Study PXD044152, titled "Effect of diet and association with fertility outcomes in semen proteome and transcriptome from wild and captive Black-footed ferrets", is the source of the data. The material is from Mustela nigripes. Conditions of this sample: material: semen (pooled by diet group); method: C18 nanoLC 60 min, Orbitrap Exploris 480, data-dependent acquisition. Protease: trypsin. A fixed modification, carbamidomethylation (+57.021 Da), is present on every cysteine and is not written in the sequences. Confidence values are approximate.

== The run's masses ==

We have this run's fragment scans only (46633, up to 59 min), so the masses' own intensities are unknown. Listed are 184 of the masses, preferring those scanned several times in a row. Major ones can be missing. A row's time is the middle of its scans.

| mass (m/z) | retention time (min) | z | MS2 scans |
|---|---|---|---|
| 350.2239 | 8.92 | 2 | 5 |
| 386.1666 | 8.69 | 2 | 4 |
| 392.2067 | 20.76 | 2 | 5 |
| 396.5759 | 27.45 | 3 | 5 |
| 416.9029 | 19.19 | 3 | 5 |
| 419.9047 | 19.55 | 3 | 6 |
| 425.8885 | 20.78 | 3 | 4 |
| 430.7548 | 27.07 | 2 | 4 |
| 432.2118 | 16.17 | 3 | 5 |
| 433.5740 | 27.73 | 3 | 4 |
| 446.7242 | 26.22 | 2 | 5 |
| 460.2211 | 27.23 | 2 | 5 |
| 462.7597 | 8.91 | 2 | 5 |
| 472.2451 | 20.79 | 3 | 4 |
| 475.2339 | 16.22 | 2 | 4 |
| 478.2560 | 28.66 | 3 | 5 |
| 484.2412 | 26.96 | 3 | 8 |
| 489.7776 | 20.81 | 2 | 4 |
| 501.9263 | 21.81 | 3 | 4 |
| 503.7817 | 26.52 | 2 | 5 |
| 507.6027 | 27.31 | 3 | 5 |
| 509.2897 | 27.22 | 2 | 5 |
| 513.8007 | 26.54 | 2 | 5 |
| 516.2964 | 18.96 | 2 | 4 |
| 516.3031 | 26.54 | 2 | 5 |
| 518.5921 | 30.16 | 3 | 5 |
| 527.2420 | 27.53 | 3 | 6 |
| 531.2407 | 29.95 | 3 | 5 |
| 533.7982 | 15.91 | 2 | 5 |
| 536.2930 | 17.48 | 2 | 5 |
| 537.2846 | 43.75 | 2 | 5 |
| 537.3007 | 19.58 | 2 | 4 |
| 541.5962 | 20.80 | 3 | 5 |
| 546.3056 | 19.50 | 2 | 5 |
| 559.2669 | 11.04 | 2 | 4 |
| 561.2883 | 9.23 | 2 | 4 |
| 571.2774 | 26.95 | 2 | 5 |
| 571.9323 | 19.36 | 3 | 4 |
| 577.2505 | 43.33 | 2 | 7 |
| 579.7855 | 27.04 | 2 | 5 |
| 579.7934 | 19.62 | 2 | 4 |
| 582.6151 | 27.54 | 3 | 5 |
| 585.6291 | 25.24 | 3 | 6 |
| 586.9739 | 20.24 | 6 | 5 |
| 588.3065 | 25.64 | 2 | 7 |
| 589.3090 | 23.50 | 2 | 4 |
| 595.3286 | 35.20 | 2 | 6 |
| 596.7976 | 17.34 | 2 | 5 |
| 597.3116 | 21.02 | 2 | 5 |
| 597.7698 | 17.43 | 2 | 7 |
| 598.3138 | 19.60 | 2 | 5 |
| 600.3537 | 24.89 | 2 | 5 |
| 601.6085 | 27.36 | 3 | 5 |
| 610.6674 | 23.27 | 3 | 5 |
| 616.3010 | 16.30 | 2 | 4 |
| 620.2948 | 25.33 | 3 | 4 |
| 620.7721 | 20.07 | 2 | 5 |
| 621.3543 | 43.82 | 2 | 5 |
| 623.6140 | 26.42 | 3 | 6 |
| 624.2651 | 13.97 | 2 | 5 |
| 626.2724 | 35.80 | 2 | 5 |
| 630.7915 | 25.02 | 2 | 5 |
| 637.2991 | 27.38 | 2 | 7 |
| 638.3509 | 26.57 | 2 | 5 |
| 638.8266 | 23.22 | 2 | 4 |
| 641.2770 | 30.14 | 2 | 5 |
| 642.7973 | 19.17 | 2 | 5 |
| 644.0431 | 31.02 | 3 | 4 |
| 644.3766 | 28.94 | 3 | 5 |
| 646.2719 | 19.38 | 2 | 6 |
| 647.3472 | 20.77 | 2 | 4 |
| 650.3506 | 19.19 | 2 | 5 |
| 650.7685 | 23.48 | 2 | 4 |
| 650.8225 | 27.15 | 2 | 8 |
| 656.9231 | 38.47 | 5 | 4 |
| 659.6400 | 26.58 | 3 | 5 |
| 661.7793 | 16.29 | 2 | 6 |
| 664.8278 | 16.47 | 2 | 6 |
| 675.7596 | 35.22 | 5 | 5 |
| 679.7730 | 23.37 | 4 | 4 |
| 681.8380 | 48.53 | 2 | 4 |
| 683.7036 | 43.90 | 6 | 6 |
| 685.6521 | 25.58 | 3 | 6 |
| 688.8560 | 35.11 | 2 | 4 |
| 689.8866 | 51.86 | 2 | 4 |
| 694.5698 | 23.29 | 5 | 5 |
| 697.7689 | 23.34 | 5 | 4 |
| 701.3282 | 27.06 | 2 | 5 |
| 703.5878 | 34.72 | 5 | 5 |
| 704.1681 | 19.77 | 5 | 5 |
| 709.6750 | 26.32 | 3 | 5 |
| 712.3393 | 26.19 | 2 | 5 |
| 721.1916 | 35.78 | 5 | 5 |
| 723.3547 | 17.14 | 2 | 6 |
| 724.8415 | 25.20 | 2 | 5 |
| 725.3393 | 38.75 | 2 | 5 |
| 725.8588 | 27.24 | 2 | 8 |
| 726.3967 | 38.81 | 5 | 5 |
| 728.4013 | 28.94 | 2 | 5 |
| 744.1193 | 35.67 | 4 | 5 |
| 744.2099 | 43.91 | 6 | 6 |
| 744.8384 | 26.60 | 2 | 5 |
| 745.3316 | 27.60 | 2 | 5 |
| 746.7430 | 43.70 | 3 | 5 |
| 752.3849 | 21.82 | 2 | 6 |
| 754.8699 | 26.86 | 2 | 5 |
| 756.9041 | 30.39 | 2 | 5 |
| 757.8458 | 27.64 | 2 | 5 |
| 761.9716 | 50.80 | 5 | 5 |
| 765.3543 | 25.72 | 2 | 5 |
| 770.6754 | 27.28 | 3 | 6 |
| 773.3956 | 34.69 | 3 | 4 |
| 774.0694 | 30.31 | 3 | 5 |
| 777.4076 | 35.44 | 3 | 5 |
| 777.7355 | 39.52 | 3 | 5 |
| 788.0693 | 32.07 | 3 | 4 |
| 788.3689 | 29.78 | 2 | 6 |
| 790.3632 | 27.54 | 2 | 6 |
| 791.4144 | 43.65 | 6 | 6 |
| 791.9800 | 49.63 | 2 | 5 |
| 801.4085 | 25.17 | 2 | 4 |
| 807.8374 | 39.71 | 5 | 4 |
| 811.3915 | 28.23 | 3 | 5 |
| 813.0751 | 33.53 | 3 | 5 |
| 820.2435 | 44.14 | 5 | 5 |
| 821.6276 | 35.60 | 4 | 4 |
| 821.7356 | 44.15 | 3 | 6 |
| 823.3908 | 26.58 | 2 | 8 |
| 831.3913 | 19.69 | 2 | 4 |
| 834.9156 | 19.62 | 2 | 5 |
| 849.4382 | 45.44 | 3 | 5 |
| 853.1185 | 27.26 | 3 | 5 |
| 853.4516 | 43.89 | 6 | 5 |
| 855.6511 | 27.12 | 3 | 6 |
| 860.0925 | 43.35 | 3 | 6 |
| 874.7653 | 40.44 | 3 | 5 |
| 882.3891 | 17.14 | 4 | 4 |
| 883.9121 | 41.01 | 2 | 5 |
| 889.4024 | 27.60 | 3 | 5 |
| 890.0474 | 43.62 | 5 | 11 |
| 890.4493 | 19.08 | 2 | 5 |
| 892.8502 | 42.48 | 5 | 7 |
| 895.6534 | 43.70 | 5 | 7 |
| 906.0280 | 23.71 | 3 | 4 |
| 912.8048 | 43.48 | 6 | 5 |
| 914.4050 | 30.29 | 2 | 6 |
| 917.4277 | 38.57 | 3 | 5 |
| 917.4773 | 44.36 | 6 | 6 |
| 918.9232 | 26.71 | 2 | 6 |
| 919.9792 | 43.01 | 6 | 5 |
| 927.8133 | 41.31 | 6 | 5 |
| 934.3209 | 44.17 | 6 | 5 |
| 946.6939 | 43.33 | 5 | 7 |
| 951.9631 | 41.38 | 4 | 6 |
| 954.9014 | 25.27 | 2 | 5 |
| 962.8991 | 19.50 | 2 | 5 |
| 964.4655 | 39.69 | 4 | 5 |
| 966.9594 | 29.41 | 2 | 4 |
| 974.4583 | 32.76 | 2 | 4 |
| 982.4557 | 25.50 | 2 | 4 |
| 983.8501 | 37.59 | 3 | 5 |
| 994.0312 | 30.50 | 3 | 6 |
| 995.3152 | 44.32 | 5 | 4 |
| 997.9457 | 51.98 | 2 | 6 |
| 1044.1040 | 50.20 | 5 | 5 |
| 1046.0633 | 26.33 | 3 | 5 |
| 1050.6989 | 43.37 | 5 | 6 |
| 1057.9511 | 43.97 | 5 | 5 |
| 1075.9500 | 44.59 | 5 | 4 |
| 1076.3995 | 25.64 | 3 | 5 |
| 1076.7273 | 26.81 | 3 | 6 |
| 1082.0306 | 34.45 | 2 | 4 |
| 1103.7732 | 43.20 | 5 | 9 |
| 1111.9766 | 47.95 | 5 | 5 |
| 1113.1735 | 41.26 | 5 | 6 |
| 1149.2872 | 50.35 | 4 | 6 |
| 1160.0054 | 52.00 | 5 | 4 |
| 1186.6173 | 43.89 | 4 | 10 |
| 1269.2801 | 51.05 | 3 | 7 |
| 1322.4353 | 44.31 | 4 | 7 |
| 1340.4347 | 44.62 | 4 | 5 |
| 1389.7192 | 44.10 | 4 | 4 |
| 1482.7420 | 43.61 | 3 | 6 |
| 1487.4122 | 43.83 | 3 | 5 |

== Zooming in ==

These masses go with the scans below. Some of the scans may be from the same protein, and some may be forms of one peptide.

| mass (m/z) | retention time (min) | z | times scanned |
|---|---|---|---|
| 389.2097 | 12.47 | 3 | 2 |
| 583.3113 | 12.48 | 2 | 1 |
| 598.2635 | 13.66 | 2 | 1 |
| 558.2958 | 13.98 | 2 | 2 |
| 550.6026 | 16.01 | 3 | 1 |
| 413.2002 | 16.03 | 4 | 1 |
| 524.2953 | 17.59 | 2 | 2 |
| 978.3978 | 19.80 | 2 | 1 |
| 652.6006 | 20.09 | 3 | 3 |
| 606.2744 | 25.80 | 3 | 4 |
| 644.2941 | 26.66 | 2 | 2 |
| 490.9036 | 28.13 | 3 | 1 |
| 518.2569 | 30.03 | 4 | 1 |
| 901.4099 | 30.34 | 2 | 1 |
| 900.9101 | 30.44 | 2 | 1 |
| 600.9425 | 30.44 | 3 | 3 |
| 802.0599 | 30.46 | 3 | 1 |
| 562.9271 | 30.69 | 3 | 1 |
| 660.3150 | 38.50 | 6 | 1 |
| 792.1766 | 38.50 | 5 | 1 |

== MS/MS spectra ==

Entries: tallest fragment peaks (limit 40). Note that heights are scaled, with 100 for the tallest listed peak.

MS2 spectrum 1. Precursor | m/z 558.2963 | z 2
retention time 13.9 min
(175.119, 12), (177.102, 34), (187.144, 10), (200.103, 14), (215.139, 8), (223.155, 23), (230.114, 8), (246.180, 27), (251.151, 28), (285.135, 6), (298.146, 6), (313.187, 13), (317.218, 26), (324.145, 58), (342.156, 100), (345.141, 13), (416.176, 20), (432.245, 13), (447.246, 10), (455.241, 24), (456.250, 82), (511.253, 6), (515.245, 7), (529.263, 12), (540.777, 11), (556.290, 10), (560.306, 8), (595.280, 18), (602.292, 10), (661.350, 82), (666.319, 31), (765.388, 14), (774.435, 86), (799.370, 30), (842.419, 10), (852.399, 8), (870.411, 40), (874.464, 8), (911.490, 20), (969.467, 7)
What each peak is: b3 (342.156), y7 (774.435), y6 (661.350), y8^2 (456.250), b3-H2O (324.145), b8 (870.411), a2 (177.102), b7 (799.370), HL internal (251.151), y2 (246.180), y3 (317.218), b4 (455.241), HL-CO internal (223.155), TQDA internal (416.176), y8 (911.490), y4 (432.245), TQD internal (345.141), b5 (556.290), a8 (842.419), y8-H2O^2 (447.246), LT-CO internal (187.144), y5 (560.306), LT internal (215.139), TQ internal (230.114), b8-H2O (852.399), b9 (969.467), FH internal (285.135)
Candidates, best first:
  GFHLTQDAVK (prob. 99%)
Source protein: Zona pellucida-binding protein 1 (LOC101693045, A0A8U0MF14, Mustela putorius)

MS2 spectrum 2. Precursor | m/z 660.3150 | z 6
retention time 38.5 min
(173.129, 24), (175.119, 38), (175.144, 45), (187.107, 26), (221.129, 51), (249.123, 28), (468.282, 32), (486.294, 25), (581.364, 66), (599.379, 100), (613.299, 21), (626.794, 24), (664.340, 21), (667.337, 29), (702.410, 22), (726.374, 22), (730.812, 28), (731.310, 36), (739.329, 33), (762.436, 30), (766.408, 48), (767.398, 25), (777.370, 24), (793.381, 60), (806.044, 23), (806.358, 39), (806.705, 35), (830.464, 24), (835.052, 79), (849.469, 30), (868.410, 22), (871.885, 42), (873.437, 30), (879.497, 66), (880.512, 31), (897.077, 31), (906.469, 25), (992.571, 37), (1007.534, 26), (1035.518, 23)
What each peak is: y22^3 (835.052), y15^2 (871.885), y1 (175.119), y12^2 iso1 (731.310), y19^3 (739.329), y24^3 (897.077), b8 (873.437), y12^2 (730.812), y21^3 (806.044), b7 (726.374), b6 (613.299)
Candidates, best first:
  AGLQNELFFTFSVSSLDTEKGPKPCADHNCESSKR (prob. 90%)
Source protein: Zona pellucida-binding protein 1 (LOC101693045, A0A8U0MF14, Mustela putorius)
Likely interfering peptide: GAAGALLVYDITR, 2+, precursor 660.37. Ions: y5 (667.337), y6 (766.408), y7 (879.497), y8 (992.571)

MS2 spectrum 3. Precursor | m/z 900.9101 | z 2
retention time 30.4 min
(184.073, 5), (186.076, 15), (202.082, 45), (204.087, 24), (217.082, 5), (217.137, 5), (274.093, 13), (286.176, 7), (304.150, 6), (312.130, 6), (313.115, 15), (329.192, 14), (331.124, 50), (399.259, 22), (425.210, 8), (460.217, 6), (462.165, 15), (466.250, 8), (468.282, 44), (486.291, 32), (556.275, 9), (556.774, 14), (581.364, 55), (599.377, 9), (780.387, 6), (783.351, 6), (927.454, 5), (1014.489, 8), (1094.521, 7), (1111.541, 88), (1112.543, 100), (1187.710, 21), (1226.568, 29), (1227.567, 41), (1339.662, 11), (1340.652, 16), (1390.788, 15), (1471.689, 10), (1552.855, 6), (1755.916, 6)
What each peak is: y9 iso1 (1112.543), y9 (1111.541), b3 (331.124), b2 (202.082), y10 iso1 (1227.567), y10 (1226.568), b4 (462.165), b3-H2O (313.115), y3 (329.192), y11 (1339.662), y9^2 (556.275), y8 (1014.489), y4 (466.250), y9-NH3 (1094.521), y6 (780.387), PSFQWH internal (783.351), PSFQ internal (460.217), y7 (927.454), b2-H2O (184.073)
Candidates, best first:
  NSEMIDPSFQWHGPR (prob. 99%)
Source protein: Zona pellucida-binding protein 1 (LOC101693045, A0A8U0MF14, Mustela putorius)

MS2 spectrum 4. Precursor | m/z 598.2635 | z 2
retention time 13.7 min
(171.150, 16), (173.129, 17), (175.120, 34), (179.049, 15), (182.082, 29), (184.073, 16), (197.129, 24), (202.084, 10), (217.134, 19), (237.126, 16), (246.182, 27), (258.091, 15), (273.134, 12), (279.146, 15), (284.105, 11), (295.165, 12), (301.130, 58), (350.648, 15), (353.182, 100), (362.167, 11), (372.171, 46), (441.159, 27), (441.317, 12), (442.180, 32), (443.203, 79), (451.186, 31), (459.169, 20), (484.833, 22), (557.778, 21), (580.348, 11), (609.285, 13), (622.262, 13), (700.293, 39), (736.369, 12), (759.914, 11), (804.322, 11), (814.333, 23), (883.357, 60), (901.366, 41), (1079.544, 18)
What each peak is: b4 (443.203), b8-H2O (883.357), b2 (301.130), b3 (372.171), b8 (901.366), b6 (700.293), b8-H2O^2 (442.180), b8^2 (451.186), y1 (182.082), b7 (814.333), PCNS internal (459.169), NS-H2O internal (184.073), b6^2 (350.648), PC internal (258.091), a2 (273.134), y2 (295.165), NS internal (202.084)
Candidates, best first:
  YHAAPCNSIY (prob. 99%)
Source protein: Zona pellucida-binding protein 1 (LOC101693045, A0A8U0MF14, Mustela putorius)

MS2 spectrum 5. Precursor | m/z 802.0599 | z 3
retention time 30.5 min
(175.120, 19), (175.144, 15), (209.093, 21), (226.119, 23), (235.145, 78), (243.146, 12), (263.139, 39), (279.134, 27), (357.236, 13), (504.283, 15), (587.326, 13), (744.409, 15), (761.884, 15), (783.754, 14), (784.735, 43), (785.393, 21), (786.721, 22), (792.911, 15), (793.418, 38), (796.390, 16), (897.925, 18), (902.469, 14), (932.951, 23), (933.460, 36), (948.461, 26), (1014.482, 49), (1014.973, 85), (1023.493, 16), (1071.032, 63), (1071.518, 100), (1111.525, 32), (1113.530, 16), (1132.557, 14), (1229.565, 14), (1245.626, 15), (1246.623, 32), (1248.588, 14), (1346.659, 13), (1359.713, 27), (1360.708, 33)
What each peak is: a2 (235.145), y16^2 (1071.032), y15^2 (1014.482), b2 (263.139), y14^2 iso1 (933.460), y8 (1111.525), y7 (948.461), y14^2 (932.951), y6 (785.393), y1 (175.120), y9 (1248.588)
Candidates, best first:
  YVIYAYREPHYYYQFTAR isolated at M+1 (prob. 90%)
Source protein: Zona pellucida-binding protein 1 (LOC101693045, A0A8U0MF14, Mustela putorius)

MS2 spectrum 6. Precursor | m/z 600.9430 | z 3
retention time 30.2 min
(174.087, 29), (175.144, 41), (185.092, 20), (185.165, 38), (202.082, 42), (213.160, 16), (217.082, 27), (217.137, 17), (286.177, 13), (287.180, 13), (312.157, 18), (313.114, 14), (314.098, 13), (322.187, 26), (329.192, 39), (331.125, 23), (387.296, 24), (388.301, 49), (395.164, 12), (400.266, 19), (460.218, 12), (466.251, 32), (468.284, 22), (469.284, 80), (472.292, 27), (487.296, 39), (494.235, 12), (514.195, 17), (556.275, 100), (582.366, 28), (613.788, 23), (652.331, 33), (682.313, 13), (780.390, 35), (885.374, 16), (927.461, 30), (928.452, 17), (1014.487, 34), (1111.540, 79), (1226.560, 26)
The same neutral mass as scan 3, at another charge and at about the same time. The peaks in common include scan 3's y3, y4, y6, y7, y8, y9, y9^2 and y10.
What each peak is: y9^2 (556.275), y9 (1111.540), b2 (202.082), y3 (329.192), y6 (780.390), y8 (1014.487), y5 (652.331), y4 (466.251), y7 (927.461), a2 (174.087), SE internal (217.082), y10 (1226.560), b3 (331.125), y10^2 (613.788), PS internal (185.092), b3-H2O (313.114), b3-NH3 (314.098), PSFQ internal (460.218)
Candidates, best first:
  NSEMIDPSFQWHGPR (prob. 99%)
Source protein: Zona pellucida-binding protein 1 (LOC101693045, A0A8U0MF14, Mustela putorius)

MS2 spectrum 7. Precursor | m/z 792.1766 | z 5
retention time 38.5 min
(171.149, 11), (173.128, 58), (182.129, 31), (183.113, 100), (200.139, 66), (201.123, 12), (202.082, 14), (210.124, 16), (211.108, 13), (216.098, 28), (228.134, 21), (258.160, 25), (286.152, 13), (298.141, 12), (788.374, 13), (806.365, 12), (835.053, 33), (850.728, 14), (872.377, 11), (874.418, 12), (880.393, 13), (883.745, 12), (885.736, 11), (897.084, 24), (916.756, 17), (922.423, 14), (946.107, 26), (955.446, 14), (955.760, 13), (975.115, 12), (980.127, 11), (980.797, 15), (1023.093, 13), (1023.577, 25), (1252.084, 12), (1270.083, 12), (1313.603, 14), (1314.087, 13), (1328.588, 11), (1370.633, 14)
What each peak is: y22^3 (835.053), y25^3 (946.107), y24^3 (897.084), b27^3 (980.797), y7 (880.393), y22^2 (1252.084)
Candidates, best first:
  AGLQNELFFTFSVSSLDTEKGPKPCADHNCESSKR (prob. 60%)
  anything else (prob. 40%)
Source protein: Zona pellucida-binding protein 1 (LOC101693045, A0A8U0MF14, Mustela putorius), if the peptide is right

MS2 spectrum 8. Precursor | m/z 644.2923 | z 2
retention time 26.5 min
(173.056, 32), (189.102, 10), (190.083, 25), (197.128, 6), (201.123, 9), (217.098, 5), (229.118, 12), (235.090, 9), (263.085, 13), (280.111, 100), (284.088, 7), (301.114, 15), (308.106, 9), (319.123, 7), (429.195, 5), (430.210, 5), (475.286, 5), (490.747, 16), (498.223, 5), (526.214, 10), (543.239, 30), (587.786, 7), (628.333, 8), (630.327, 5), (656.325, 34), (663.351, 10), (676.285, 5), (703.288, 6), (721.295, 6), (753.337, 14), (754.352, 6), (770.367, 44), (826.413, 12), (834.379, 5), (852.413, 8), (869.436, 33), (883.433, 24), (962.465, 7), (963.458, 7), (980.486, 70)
What each peak is: a2 (280.111), y9 (980.486), y8 (883.433), y9^2 (490.747), y7 (826.413), y6 (663.351), b2 (308.106), y9-NH3 (963.458), y4 (475.286)
Candidates, best first:
  CFPGYGMNTLK (prob. 90%)
Source protein: Zona pellucida-binding protein 1 (LOC101693045, A0A8U0MF14, Mustela putorius)

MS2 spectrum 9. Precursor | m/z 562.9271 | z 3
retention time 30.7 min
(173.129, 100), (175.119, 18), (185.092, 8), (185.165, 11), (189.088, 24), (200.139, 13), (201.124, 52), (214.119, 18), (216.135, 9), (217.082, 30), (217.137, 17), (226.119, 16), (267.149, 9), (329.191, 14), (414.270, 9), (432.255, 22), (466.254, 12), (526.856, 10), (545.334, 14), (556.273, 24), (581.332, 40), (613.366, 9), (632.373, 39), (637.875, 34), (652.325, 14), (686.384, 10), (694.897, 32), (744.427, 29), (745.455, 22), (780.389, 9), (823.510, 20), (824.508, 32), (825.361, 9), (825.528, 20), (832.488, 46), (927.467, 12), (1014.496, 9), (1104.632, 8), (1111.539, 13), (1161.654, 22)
Against scan 3, this peptide measures about 114.05 Da lighter. Recurring here: scan 3's y3, y4, y6, y7, y8, y9 and y9^2. Moved by the same mass: that scan's b3 to 217.082 (b2 here).
What each peak is: b2 (217.082), y9^2 (556.273), a2 (189.088), y1 (175.119), y5 (652.325), y3 (329.191), y9 (1111.539), y7 (927.467), y4 (466.254), y8 (1014.496), y6 (780.389)
Candidates, best first:
  SEMIDPSFQWHGPR (prob. 99%)
Source protein: Zona pellucida-binding protein 1 (LOC101693045, A0A8U0MF14, Mustela putorius)

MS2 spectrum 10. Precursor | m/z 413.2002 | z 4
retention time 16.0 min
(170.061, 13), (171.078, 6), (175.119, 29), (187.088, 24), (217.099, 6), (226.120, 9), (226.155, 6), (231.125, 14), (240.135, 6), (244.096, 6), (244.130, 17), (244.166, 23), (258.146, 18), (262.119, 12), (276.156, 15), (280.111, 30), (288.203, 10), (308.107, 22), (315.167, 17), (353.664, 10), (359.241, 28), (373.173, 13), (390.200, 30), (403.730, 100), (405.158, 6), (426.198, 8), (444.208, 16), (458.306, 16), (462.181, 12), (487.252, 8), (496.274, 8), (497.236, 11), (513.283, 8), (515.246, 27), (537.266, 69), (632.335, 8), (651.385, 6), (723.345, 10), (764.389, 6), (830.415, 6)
What each peak is: a2 (280.111), y2 (244.166), b2 (308.107), b4 (462.181), y9^2 (513.283), b3 (405.158), y2-H2O (226.155)
Candidates, best first:
  CFPGYGMNTLKHPK (prob. 90%)
Source protein: Zona pellucida-binding protein 1 (LOC101693045, A0A8U0MF14, Mustela putorius)
Likely interfering peptide: KDAEAWFNEK, 3+, precursor 413.20. Ions: b2 (244.130), y2 (276.156), b3 (315.167), y3 (390.200), b4 (444.208), b5 (515.246), y4 (537.266), y5 (723.345)

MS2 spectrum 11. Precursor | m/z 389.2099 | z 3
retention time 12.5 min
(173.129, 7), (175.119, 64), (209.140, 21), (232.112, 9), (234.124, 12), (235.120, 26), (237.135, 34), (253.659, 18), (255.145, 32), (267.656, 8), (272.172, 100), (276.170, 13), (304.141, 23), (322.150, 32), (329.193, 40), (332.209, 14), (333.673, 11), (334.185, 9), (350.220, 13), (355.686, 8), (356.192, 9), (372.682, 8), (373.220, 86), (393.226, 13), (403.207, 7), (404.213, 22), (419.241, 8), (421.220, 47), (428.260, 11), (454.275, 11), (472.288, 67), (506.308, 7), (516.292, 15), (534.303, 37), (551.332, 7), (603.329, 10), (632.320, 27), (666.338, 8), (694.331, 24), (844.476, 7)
What each peak is: y2 (272.172), y3 (373.220), y4 (472.288), y1 (175.119), b4 (421.220), b5 (534.303), HV internal (237.135), y2-NH3 (255.145), b3 (322.150), y5 (632.320), PH internal (235.120), b6 (694.331), b3-H2O (304.141), HV-CO internal (209.140), b5-H2O (516.292), a4 (393.226), HVL internal (350.220), y4-H2O (454.275), y3-NH3 (356.192), PHV internal (334.185), a6 (666.338), b5^2 (267.656), a5 (506.308), y7 (844.476), b4-H2O (403.207)
Candidates, best first:
  SPHVLCVTPR (prob. 99%)
Source protein: Zona pellucida-binding protein 1 (LOC101693045, A0A8U0MF14, Mustela putorius)

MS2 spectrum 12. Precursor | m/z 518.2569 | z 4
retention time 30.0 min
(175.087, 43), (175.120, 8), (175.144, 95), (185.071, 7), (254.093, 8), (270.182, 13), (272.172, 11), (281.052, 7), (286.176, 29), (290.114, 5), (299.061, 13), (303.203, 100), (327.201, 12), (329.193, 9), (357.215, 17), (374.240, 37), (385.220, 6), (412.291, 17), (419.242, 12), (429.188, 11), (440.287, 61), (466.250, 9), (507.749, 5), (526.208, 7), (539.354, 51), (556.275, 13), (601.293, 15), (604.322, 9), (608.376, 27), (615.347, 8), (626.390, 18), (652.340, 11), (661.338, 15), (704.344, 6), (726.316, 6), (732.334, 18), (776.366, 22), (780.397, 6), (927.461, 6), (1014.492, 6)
Compared with scan 6, the neutral mass is about 269.19 Da heavier. The peaks in common include scan 6's y3, y4, y5, y6, y7, y8 and y9^2.
What each peak is: y9^2 (556.275), y2 (272.172), y5 (652.340), y4 (466.250), y3 (329.193), y1 (175.120), y6 (780.397), y8 (1014.492), y7 (927.461), y8^2 (507.749)
Candidates, best first:
  LRNSEMIDPSFQWHGPR (prob. 90%)
Source protein: Zona pellucida-binding protein 1 (LOC101693045, A0A8U0MF14, Mustela putorius)

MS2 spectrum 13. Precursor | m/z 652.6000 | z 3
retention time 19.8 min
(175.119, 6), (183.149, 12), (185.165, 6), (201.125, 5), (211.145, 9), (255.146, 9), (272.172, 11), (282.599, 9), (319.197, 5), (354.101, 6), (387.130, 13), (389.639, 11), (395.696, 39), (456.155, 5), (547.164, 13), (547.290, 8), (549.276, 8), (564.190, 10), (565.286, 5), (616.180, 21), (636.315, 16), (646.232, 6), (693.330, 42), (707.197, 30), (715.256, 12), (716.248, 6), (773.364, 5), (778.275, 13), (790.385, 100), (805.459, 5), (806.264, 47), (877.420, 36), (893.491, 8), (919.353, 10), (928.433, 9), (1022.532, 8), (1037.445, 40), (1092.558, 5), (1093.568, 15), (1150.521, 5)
What each peak is: y7 (790.385), b6 (806.264), y6 (693.330), y9 (1037.445), y7^2 (395.696), y8 (877.420), b5 (707.197), y5 (636.315), b4 (547.164), b3 (387.130), y2 (272.172), b7 (919.353), y2-NH3 (255.146), y4 (549.276), y1 (175.119), PECCV internal (646.232), y10 (1150.521), y7-NH3 (773.364)
Candidates, best first:
  CPECCVICSPGSYNPR (prob. 99%)
Source protein: Zona pellucida-binding protein 1 (LOC101693045, A0A8U0MF14, Mustela putorius)

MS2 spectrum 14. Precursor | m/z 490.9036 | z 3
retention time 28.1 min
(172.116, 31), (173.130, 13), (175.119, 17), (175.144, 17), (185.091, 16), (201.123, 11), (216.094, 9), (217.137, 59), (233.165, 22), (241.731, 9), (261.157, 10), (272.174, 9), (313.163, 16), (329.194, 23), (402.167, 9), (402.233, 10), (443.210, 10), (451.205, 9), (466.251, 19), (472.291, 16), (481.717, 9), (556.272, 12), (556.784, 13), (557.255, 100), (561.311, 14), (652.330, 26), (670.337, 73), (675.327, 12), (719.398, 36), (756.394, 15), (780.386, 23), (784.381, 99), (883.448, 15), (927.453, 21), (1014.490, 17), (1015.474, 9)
Compared with scan 9, this peptide measures about 216.07 Da lighter. The peaks in common include scan 9's y1, y3, y4, y5, y6, y7, y8 and y9^2.
What each peak is: y11^2 (670.337), a2 (217.137), y5 (652.330), y3 (329.194), y6 (780.386), y7 (927.453), y4 (466.251), y8 (1014.490), y1 (175.119), y9^2 (556.272), y2 (272.174)
Candidates, best first:
  MIDPSFQWHGPR (prob. 99%)
Source protein: Zona pellucida-binding protein 1 (LOC101693045, A0A8U0MF14, Mustela putorius)

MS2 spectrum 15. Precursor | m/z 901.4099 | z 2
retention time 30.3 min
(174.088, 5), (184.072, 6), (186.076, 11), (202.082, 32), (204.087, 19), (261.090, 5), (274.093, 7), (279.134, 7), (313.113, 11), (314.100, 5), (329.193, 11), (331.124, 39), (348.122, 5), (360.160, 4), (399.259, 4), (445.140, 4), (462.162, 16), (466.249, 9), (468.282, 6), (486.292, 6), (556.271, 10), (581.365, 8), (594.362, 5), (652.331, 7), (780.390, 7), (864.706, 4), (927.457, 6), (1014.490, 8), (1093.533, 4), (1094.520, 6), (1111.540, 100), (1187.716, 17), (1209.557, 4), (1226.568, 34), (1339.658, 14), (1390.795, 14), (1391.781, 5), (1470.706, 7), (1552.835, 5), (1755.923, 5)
What each peak is: y9 (1111.540), b3 (331.124), y10 (1226.568), b2 (202.082), b4 (462.162), y11 (1339.658), b3-H2O (313.113), y3 (329.193), y9^2 (556.271), y4 (466.249), y8 (1014.490), y5 (652.331), y12 (1470.706), y6 (780.390), y7 (927.457), y9-NH3 (1094.520), b2-H2O (184.072), b3-NH3 (314.100), EM internal (261.090), SEM internal (348.122), a2 (174.088), b4-NH3 (445.140), MID internal (360.160), y9-H2O (1093.533)
Candidates, best first:
  NSEMIDPSFQWHGPR isolated at M+1 (prob. 99%)
Source protein: Zona pellucida-binding protein 1 (LOC101693045, A0A8U0MF14, Mustela putorius)

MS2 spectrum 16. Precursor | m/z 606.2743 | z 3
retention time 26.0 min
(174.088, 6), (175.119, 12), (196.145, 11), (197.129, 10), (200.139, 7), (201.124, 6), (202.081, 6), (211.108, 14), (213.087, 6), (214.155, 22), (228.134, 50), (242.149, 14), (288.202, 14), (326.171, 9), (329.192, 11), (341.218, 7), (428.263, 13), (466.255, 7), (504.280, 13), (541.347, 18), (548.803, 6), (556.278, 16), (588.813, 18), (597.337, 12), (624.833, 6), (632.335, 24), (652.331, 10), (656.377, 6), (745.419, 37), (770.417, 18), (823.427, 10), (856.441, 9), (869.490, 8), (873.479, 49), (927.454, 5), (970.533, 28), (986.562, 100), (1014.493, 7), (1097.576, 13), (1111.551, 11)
Against scan 6, the neutral mass is about 15.99 Da heavier. Shared peaks include scan 6's b2, y3, y4, y5, y7, y8, y9 and y9^2.
What each peak is: y9^2 (556.278), y1 (175.119), y9 (1111.551), y3 (329.192), y5 (652.331), y4 (466.255), y8 (1014.493), b2 (202.081), a2 (174.088), y7 (927.454)
Candidates, best first:
  NSEM(ox)IDPSFQWHGPR (prob. 90%)
Source protein: Zona pellucida-binding protein 1 (LOC101693045, A0A8U0MF14, Mustela putorius)

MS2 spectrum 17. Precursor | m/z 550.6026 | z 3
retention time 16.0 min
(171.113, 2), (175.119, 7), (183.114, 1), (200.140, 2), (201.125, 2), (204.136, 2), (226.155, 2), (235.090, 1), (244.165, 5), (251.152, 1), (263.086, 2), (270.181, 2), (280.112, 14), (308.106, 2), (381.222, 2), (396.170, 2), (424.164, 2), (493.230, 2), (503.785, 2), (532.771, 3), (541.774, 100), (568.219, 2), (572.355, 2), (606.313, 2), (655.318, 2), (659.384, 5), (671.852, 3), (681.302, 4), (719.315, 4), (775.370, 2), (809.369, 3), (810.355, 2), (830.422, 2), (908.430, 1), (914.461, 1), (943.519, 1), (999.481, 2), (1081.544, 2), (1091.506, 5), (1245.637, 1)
Against scan 8, this peptide measures about 362.22 Da heavier. Shared peaks include that scan's b2. Moved by the same mass, divided by the ion's charge: that scan's y8 to 1245.637 (y11 here), y9^2 to 671.852 (y12^2 here).
What each peak is: a2 (280.112), y2 (244.165), y12^2 (671.852), y2-H2O (226.155), y3 (381.222), b2 (308.106), y11 (1245.637)
Candidates, best first:
  CFPGYGMNTLKHPK (prob. 90%)
Source protein: Zona pellucida-binding protein 1 (LOC101693045, A0A8U0MF14, Mustela putorius)

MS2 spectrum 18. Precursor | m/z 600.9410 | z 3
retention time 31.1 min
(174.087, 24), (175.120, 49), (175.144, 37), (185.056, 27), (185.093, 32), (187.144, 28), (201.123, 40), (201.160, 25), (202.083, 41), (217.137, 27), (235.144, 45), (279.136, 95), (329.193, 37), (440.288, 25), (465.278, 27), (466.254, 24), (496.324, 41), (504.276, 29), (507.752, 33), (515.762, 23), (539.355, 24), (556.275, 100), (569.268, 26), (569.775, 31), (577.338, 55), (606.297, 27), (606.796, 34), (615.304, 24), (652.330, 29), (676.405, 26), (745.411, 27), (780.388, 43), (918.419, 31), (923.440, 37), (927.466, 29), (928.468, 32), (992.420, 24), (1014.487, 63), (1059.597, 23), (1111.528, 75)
Same neutral mass as scan 3, at another charge. Recurring here: scan 3's b2, y3, y4, y6, y7, y8, y9 and y9^2.
What each peak is: y9^2 (556.275), y9 (1111.528), y8 (1014.487), y1 (175.120), y6 (780.388), b2 (202.083), y3 (329.193), y8^2 (507.752), y7 iso1 (928.468), y5 (652.330), y7 (927.466), b2-NH3 (185.056), y4 (466.254), a2 (174.087)
Candidates, best first:
  NSEMIDPSFQWHGPR (prob. 99%)
Source protein: Zona pellucida-binding protein 1 (LOC101693045, A0A8U0MF14, Mustela putorius)

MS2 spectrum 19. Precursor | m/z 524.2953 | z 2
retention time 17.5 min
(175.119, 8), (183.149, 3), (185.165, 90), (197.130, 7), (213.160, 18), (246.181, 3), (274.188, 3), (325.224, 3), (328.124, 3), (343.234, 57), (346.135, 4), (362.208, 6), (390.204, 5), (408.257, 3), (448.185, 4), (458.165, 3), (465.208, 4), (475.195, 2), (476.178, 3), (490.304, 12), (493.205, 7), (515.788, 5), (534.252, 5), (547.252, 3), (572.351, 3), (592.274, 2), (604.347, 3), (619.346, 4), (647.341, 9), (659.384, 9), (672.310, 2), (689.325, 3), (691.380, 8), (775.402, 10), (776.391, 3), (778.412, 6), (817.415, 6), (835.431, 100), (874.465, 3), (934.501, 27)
What each peak is: y8 (835.431), a2 (185.165), y3 (343.234), y9 (934.501), b2 (213.160), y4 (490.304), y6 (691.380), PV internal (197.130), y7 (778.412), y8-H2O (817.415), prec-NH3^2 (515.788), GSSN internal (346.135), y3-H2O (325.224), y5 (604.347), y2 (246.181)
Candidates, best first:
  IVGSSNFPVK (prob. 99%)
Source protein: Zona pellucida-binding protein 1 (LOC101693045, A0A8U0MF14, Mustela putorius)

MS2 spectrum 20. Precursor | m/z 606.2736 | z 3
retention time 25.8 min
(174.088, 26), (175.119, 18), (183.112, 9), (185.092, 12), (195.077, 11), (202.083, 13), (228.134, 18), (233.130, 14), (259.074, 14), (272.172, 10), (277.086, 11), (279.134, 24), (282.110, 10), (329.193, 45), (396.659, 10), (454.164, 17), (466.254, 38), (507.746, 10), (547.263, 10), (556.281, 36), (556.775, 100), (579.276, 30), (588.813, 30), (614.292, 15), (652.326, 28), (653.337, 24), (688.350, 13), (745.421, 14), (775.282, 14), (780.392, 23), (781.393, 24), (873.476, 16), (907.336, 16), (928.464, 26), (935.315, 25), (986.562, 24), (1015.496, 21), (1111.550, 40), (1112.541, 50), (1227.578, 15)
Same precursor as scan 16 and at about the same time. The peaks in common include that scan's b2, y1, y3, y4, y5, y9 and y9^2.
What each peak is: y3 (329.193), y9 (1111.550), y4 (466.254), y9^2 (556.281), y5 (652.326), a2 (174.088), y6 (780.392), y1 (175.119), b2 (202.083), y2 (272.172), y8^2 (507.746), y9-H2O^2 (547.263)
Candidates, best first:
  NSEM(ox)IDPSFQWHGPR (prob. 99%)
Source protein: Zona pellucida-binding protein 1 (LOC101693045, A0A8U0MF14, Mustela putorius)

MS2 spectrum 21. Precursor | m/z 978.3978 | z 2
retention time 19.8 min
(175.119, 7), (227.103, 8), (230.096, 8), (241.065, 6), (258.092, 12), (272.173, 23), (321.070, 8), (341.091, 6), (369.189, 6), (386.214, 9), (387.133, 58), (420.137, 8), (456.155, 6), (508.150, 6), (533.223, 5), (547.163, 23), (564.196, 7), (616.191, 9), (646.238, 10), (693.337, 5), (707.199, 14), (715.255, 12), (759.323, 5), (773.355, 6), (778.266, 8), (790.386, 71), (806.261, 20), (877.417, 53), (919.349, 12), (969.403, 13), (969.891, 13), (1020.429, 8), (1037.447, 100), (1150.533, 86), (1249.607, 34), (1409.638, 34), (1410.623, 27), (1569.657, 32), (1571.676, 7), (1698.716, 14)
The same neutral mass as scan 13, at another charge and at about the same time. The peaks in common include scan 13's b7, y1, y2, y6, y7, y8, y9 and y10.
What each peak is: y9 (1037.447), y10 (1150.533), y7 (790.386), b3 (387.133), y8 (877.417), y11 (1249.607), y12 (1409.638), y13 (1569.657), y2 (272.173), b4 (547.163), b6 (806.261), y14 (1698.716), b5 (707.199), prec-NH3^2 (969.891), prec-H2O^2 (969.403), b2 (258.092), b7 (919.349), PECCV internal (646.238), y3 (386.214), y9-NH3 (1020.429), a6 (778.266), CCV internal (420.137), PE internal (227.103), CC internal (321.070), a2 (230.096), y1 (175.119), y7-NH3 (773.355), y3-NH3 (369.189), CCVI internal (533.223), PECCVI internal (759.323), y6 (693.337)
Candidates, best first:
  CPECCVICSPGSYNPR (prob. 99%)
Source protein: Zona pellucida-binding protein 1 (LOC101693045, A0A8U0MF14, Mustela putorius)

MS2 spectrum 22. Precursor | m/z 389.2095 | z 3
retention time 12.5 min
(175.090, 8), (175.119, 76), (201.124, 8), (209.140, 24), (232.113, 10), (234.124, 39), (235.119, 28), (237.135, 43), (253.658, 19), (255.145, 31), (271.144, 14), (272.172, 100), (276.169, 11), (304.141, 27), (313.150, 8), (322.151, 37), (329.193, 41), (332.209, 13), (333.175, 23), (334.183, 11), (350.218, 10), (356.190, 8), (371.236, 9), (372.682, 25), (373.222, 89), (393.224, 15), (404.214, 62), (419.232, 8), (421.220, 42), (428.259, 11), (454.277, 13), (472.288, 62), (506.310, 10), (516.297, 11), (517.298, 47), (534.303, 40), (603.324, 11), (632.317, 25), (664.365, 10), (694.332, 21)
The same precursor as scan 11 and at about the same time. Recurring here: scan 11's b4, b5, b6, y1, y2, y3, y4 and y5.
What each peak is: y2 (272.172), y3 (373.222), y1 (175.119), y4 (472.288), HV internal (237.135), b4 (421.220), b5 (534.303), b3 (322.151), y2-NH3 (255.145), PH internal (235.119), b3-H2O (304.141), y5 (632.317), HV-CO internal (209.140), b6 (694.332), a4 (393.224), y4-H2O (454.277), b5-H2O (516.297), HVL internal (350.218), a5 (506.310), VT internal (201.124), y3-NH3 (356.190)
Candidates, best first:
  SPHVLCVTPR (prob. 99%)
Source protein: Zona pellucida-binding protein 1 (LOC101693045, A0A8U0MF14, Mustela putorius)

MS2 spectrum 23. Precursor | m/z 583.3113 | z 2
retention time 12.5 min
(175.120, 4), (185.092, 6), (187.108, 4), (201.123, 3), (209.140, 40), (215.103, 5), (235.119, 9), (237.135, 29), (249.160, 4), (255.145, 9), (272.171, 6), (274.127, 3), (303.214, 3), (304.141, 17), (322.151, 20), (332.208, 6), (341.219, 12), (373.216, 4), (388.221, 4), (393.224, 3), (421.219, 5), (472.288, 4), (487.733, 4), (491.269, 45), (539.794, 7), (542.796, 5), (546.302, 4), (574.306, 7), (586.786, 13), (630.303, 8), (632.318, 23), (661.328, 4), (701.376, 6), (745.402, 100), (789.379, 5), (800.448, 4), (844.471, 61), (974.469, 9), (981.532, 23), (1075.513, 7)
The same neutral mass as scan 11, in a different charge state and at about the same time. Shared peaks include that scan's b3, b4, y1, y2, y3, y4, y5 and y7.
What each peak is: y6 (745.402), y7 (844.471), y8^2 (491.269), HV-CO internal (209.140), HV internal (237.135), y8 (981.532), y5 (632.318), b3 (322.151), b3-H2O (304.141), PH internal (235.119), y2-NH3 (255.145), y9^2 (539.794), prec-H2O^2 (574.306), b2 (185.092), y2 (272.171), b4 (421.219), y4 (472.288), y1 (175.120), y3 (373.216), a4 (393.224), VT internal (201.123)
Candidates, best first:
  SPHVLCVTPR (prob. 99%)
Source protein: Zona pellucida-binding protein 1 (LOC101693045, A0A8U0MF14, Mustela putorius)
Likely interfering peptide: VDLYSPTGQQDQDRK, 3+, precursor 583.95. Ions: b2 (215.103), y2 (303.214), y4 (546.302), y5 (661.328), y8 (974.469), y9 (1075.513)

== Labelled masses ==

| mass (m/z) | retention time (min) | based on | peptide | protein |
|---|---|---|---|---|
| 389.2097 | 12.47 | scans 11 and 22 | SPHVLCVTPR | Zona pellucida-binding protein 1 (A0A8U0MF14) |
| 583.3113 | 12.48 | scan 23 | SPHVLCVTPR | Zona pellucida-binding protein 1 (A0A8U0MF14) |
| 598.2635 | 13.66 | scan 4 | YHAAPCNSIY | Zona pellucida-binding protein 1 (A0A8U0MF14) |
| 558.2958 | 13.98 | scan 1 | GFHLTQDAVK | Zona pellucida-binding protein 1 (A0A8U0MF14) |
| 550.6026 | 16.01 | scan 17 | CFPGYGMNTLKHPK | Zona pellucida-binding protein 1 (A0A8U0MF14) |
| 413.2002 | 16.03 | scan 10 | CFPGYGMNTLKHPK | Zona pellucida-binding protein 1 (A0A8U0MF14) |
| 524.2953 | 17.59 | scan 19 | IVGSSNFPVK | Zona pellucida-binding protein 1 (A0A8U0MF14) |
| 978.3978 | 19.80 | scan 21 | CPECCVICSPGSYNPR | Zona pellucida-binding protein 1 (A0A8U0MF14) |
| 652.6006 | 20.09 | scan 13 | CPECCVICSPGSYNPR | Zona pellucida-binding protein 1 (A0A8U0MF14) |
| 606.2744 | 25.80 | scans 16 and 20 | NSEM(ox)IDPSFQWHGPR | Zona pellucida-binding protein 1 (A0A8U0MF14) |
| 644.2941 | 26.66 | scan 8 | CFPGYGMNTLK | Zona pellucida-binding protein 1 (A0A8U0MF14) |
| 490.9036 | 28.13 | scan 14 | MIDPSFQWHGPR | Zona pellucida-binding protein 1 (A0A8U0MF14) |
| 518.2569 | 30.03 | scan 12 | LRNSEMIDPSFQWHGPR | Zona pellucida-binding protein 1 (A0A8U0MF14) |
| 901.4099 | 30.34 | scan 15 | NSEMIDPSFQWHGPR isolated at M+1 | Zona pellucida-binding protein 1 (A0A8U0MF14) |
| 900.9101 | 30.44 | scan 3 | NSEMIDPSFQWHGPR | Zona pellucida-binding protein 1 (A0A8U0MF14) |
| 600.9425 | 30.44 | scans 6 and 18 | NSEMIDPSFQWHGPR | Zona pellucida-binding protein 1 (A0A8U0MF14) |
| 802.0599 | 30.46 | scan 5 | YVIYAYREPHYYYQFTAR isolated at M+1 | Zona pellucida-binding protein 1 (A0A8U0MF14) |
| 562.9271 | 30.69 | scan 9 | SEMIDPSFQWHGPR | Zona pellucida-binding protein 1 (A0A8U0MF14) |
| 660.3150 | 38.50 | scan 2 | AGLQNELFFTFSVSSLDTEKGPKPCADHNCESSKR | Zona pellucida-binding protein 1 (A0A8U0MF14) |
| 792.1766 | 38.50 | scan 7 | AGLQNELFFTFSVSSLDTEKGPKPCADHNCESSKR (uncertain) | Zona pellucida-binding protein 1 (A0A8U0MF14), if the peptide is right |

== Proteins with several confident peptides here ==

- Scans 1, 2, 3, 4, 5, 6, 8, 9, 10, 11, 12, 13, 14, 15, 16, 17, 18, 19, 20, 21, 22 and 23: 13 peptides of Zona pellucida-binding protein 1 (LOC101693045, A0A8U0MF14, Mustela putorius). These scans cover residues 53-72, 81-107, 159-186, 224-258 and 302-331 of its 351 residues. Scan 7 may belong here too.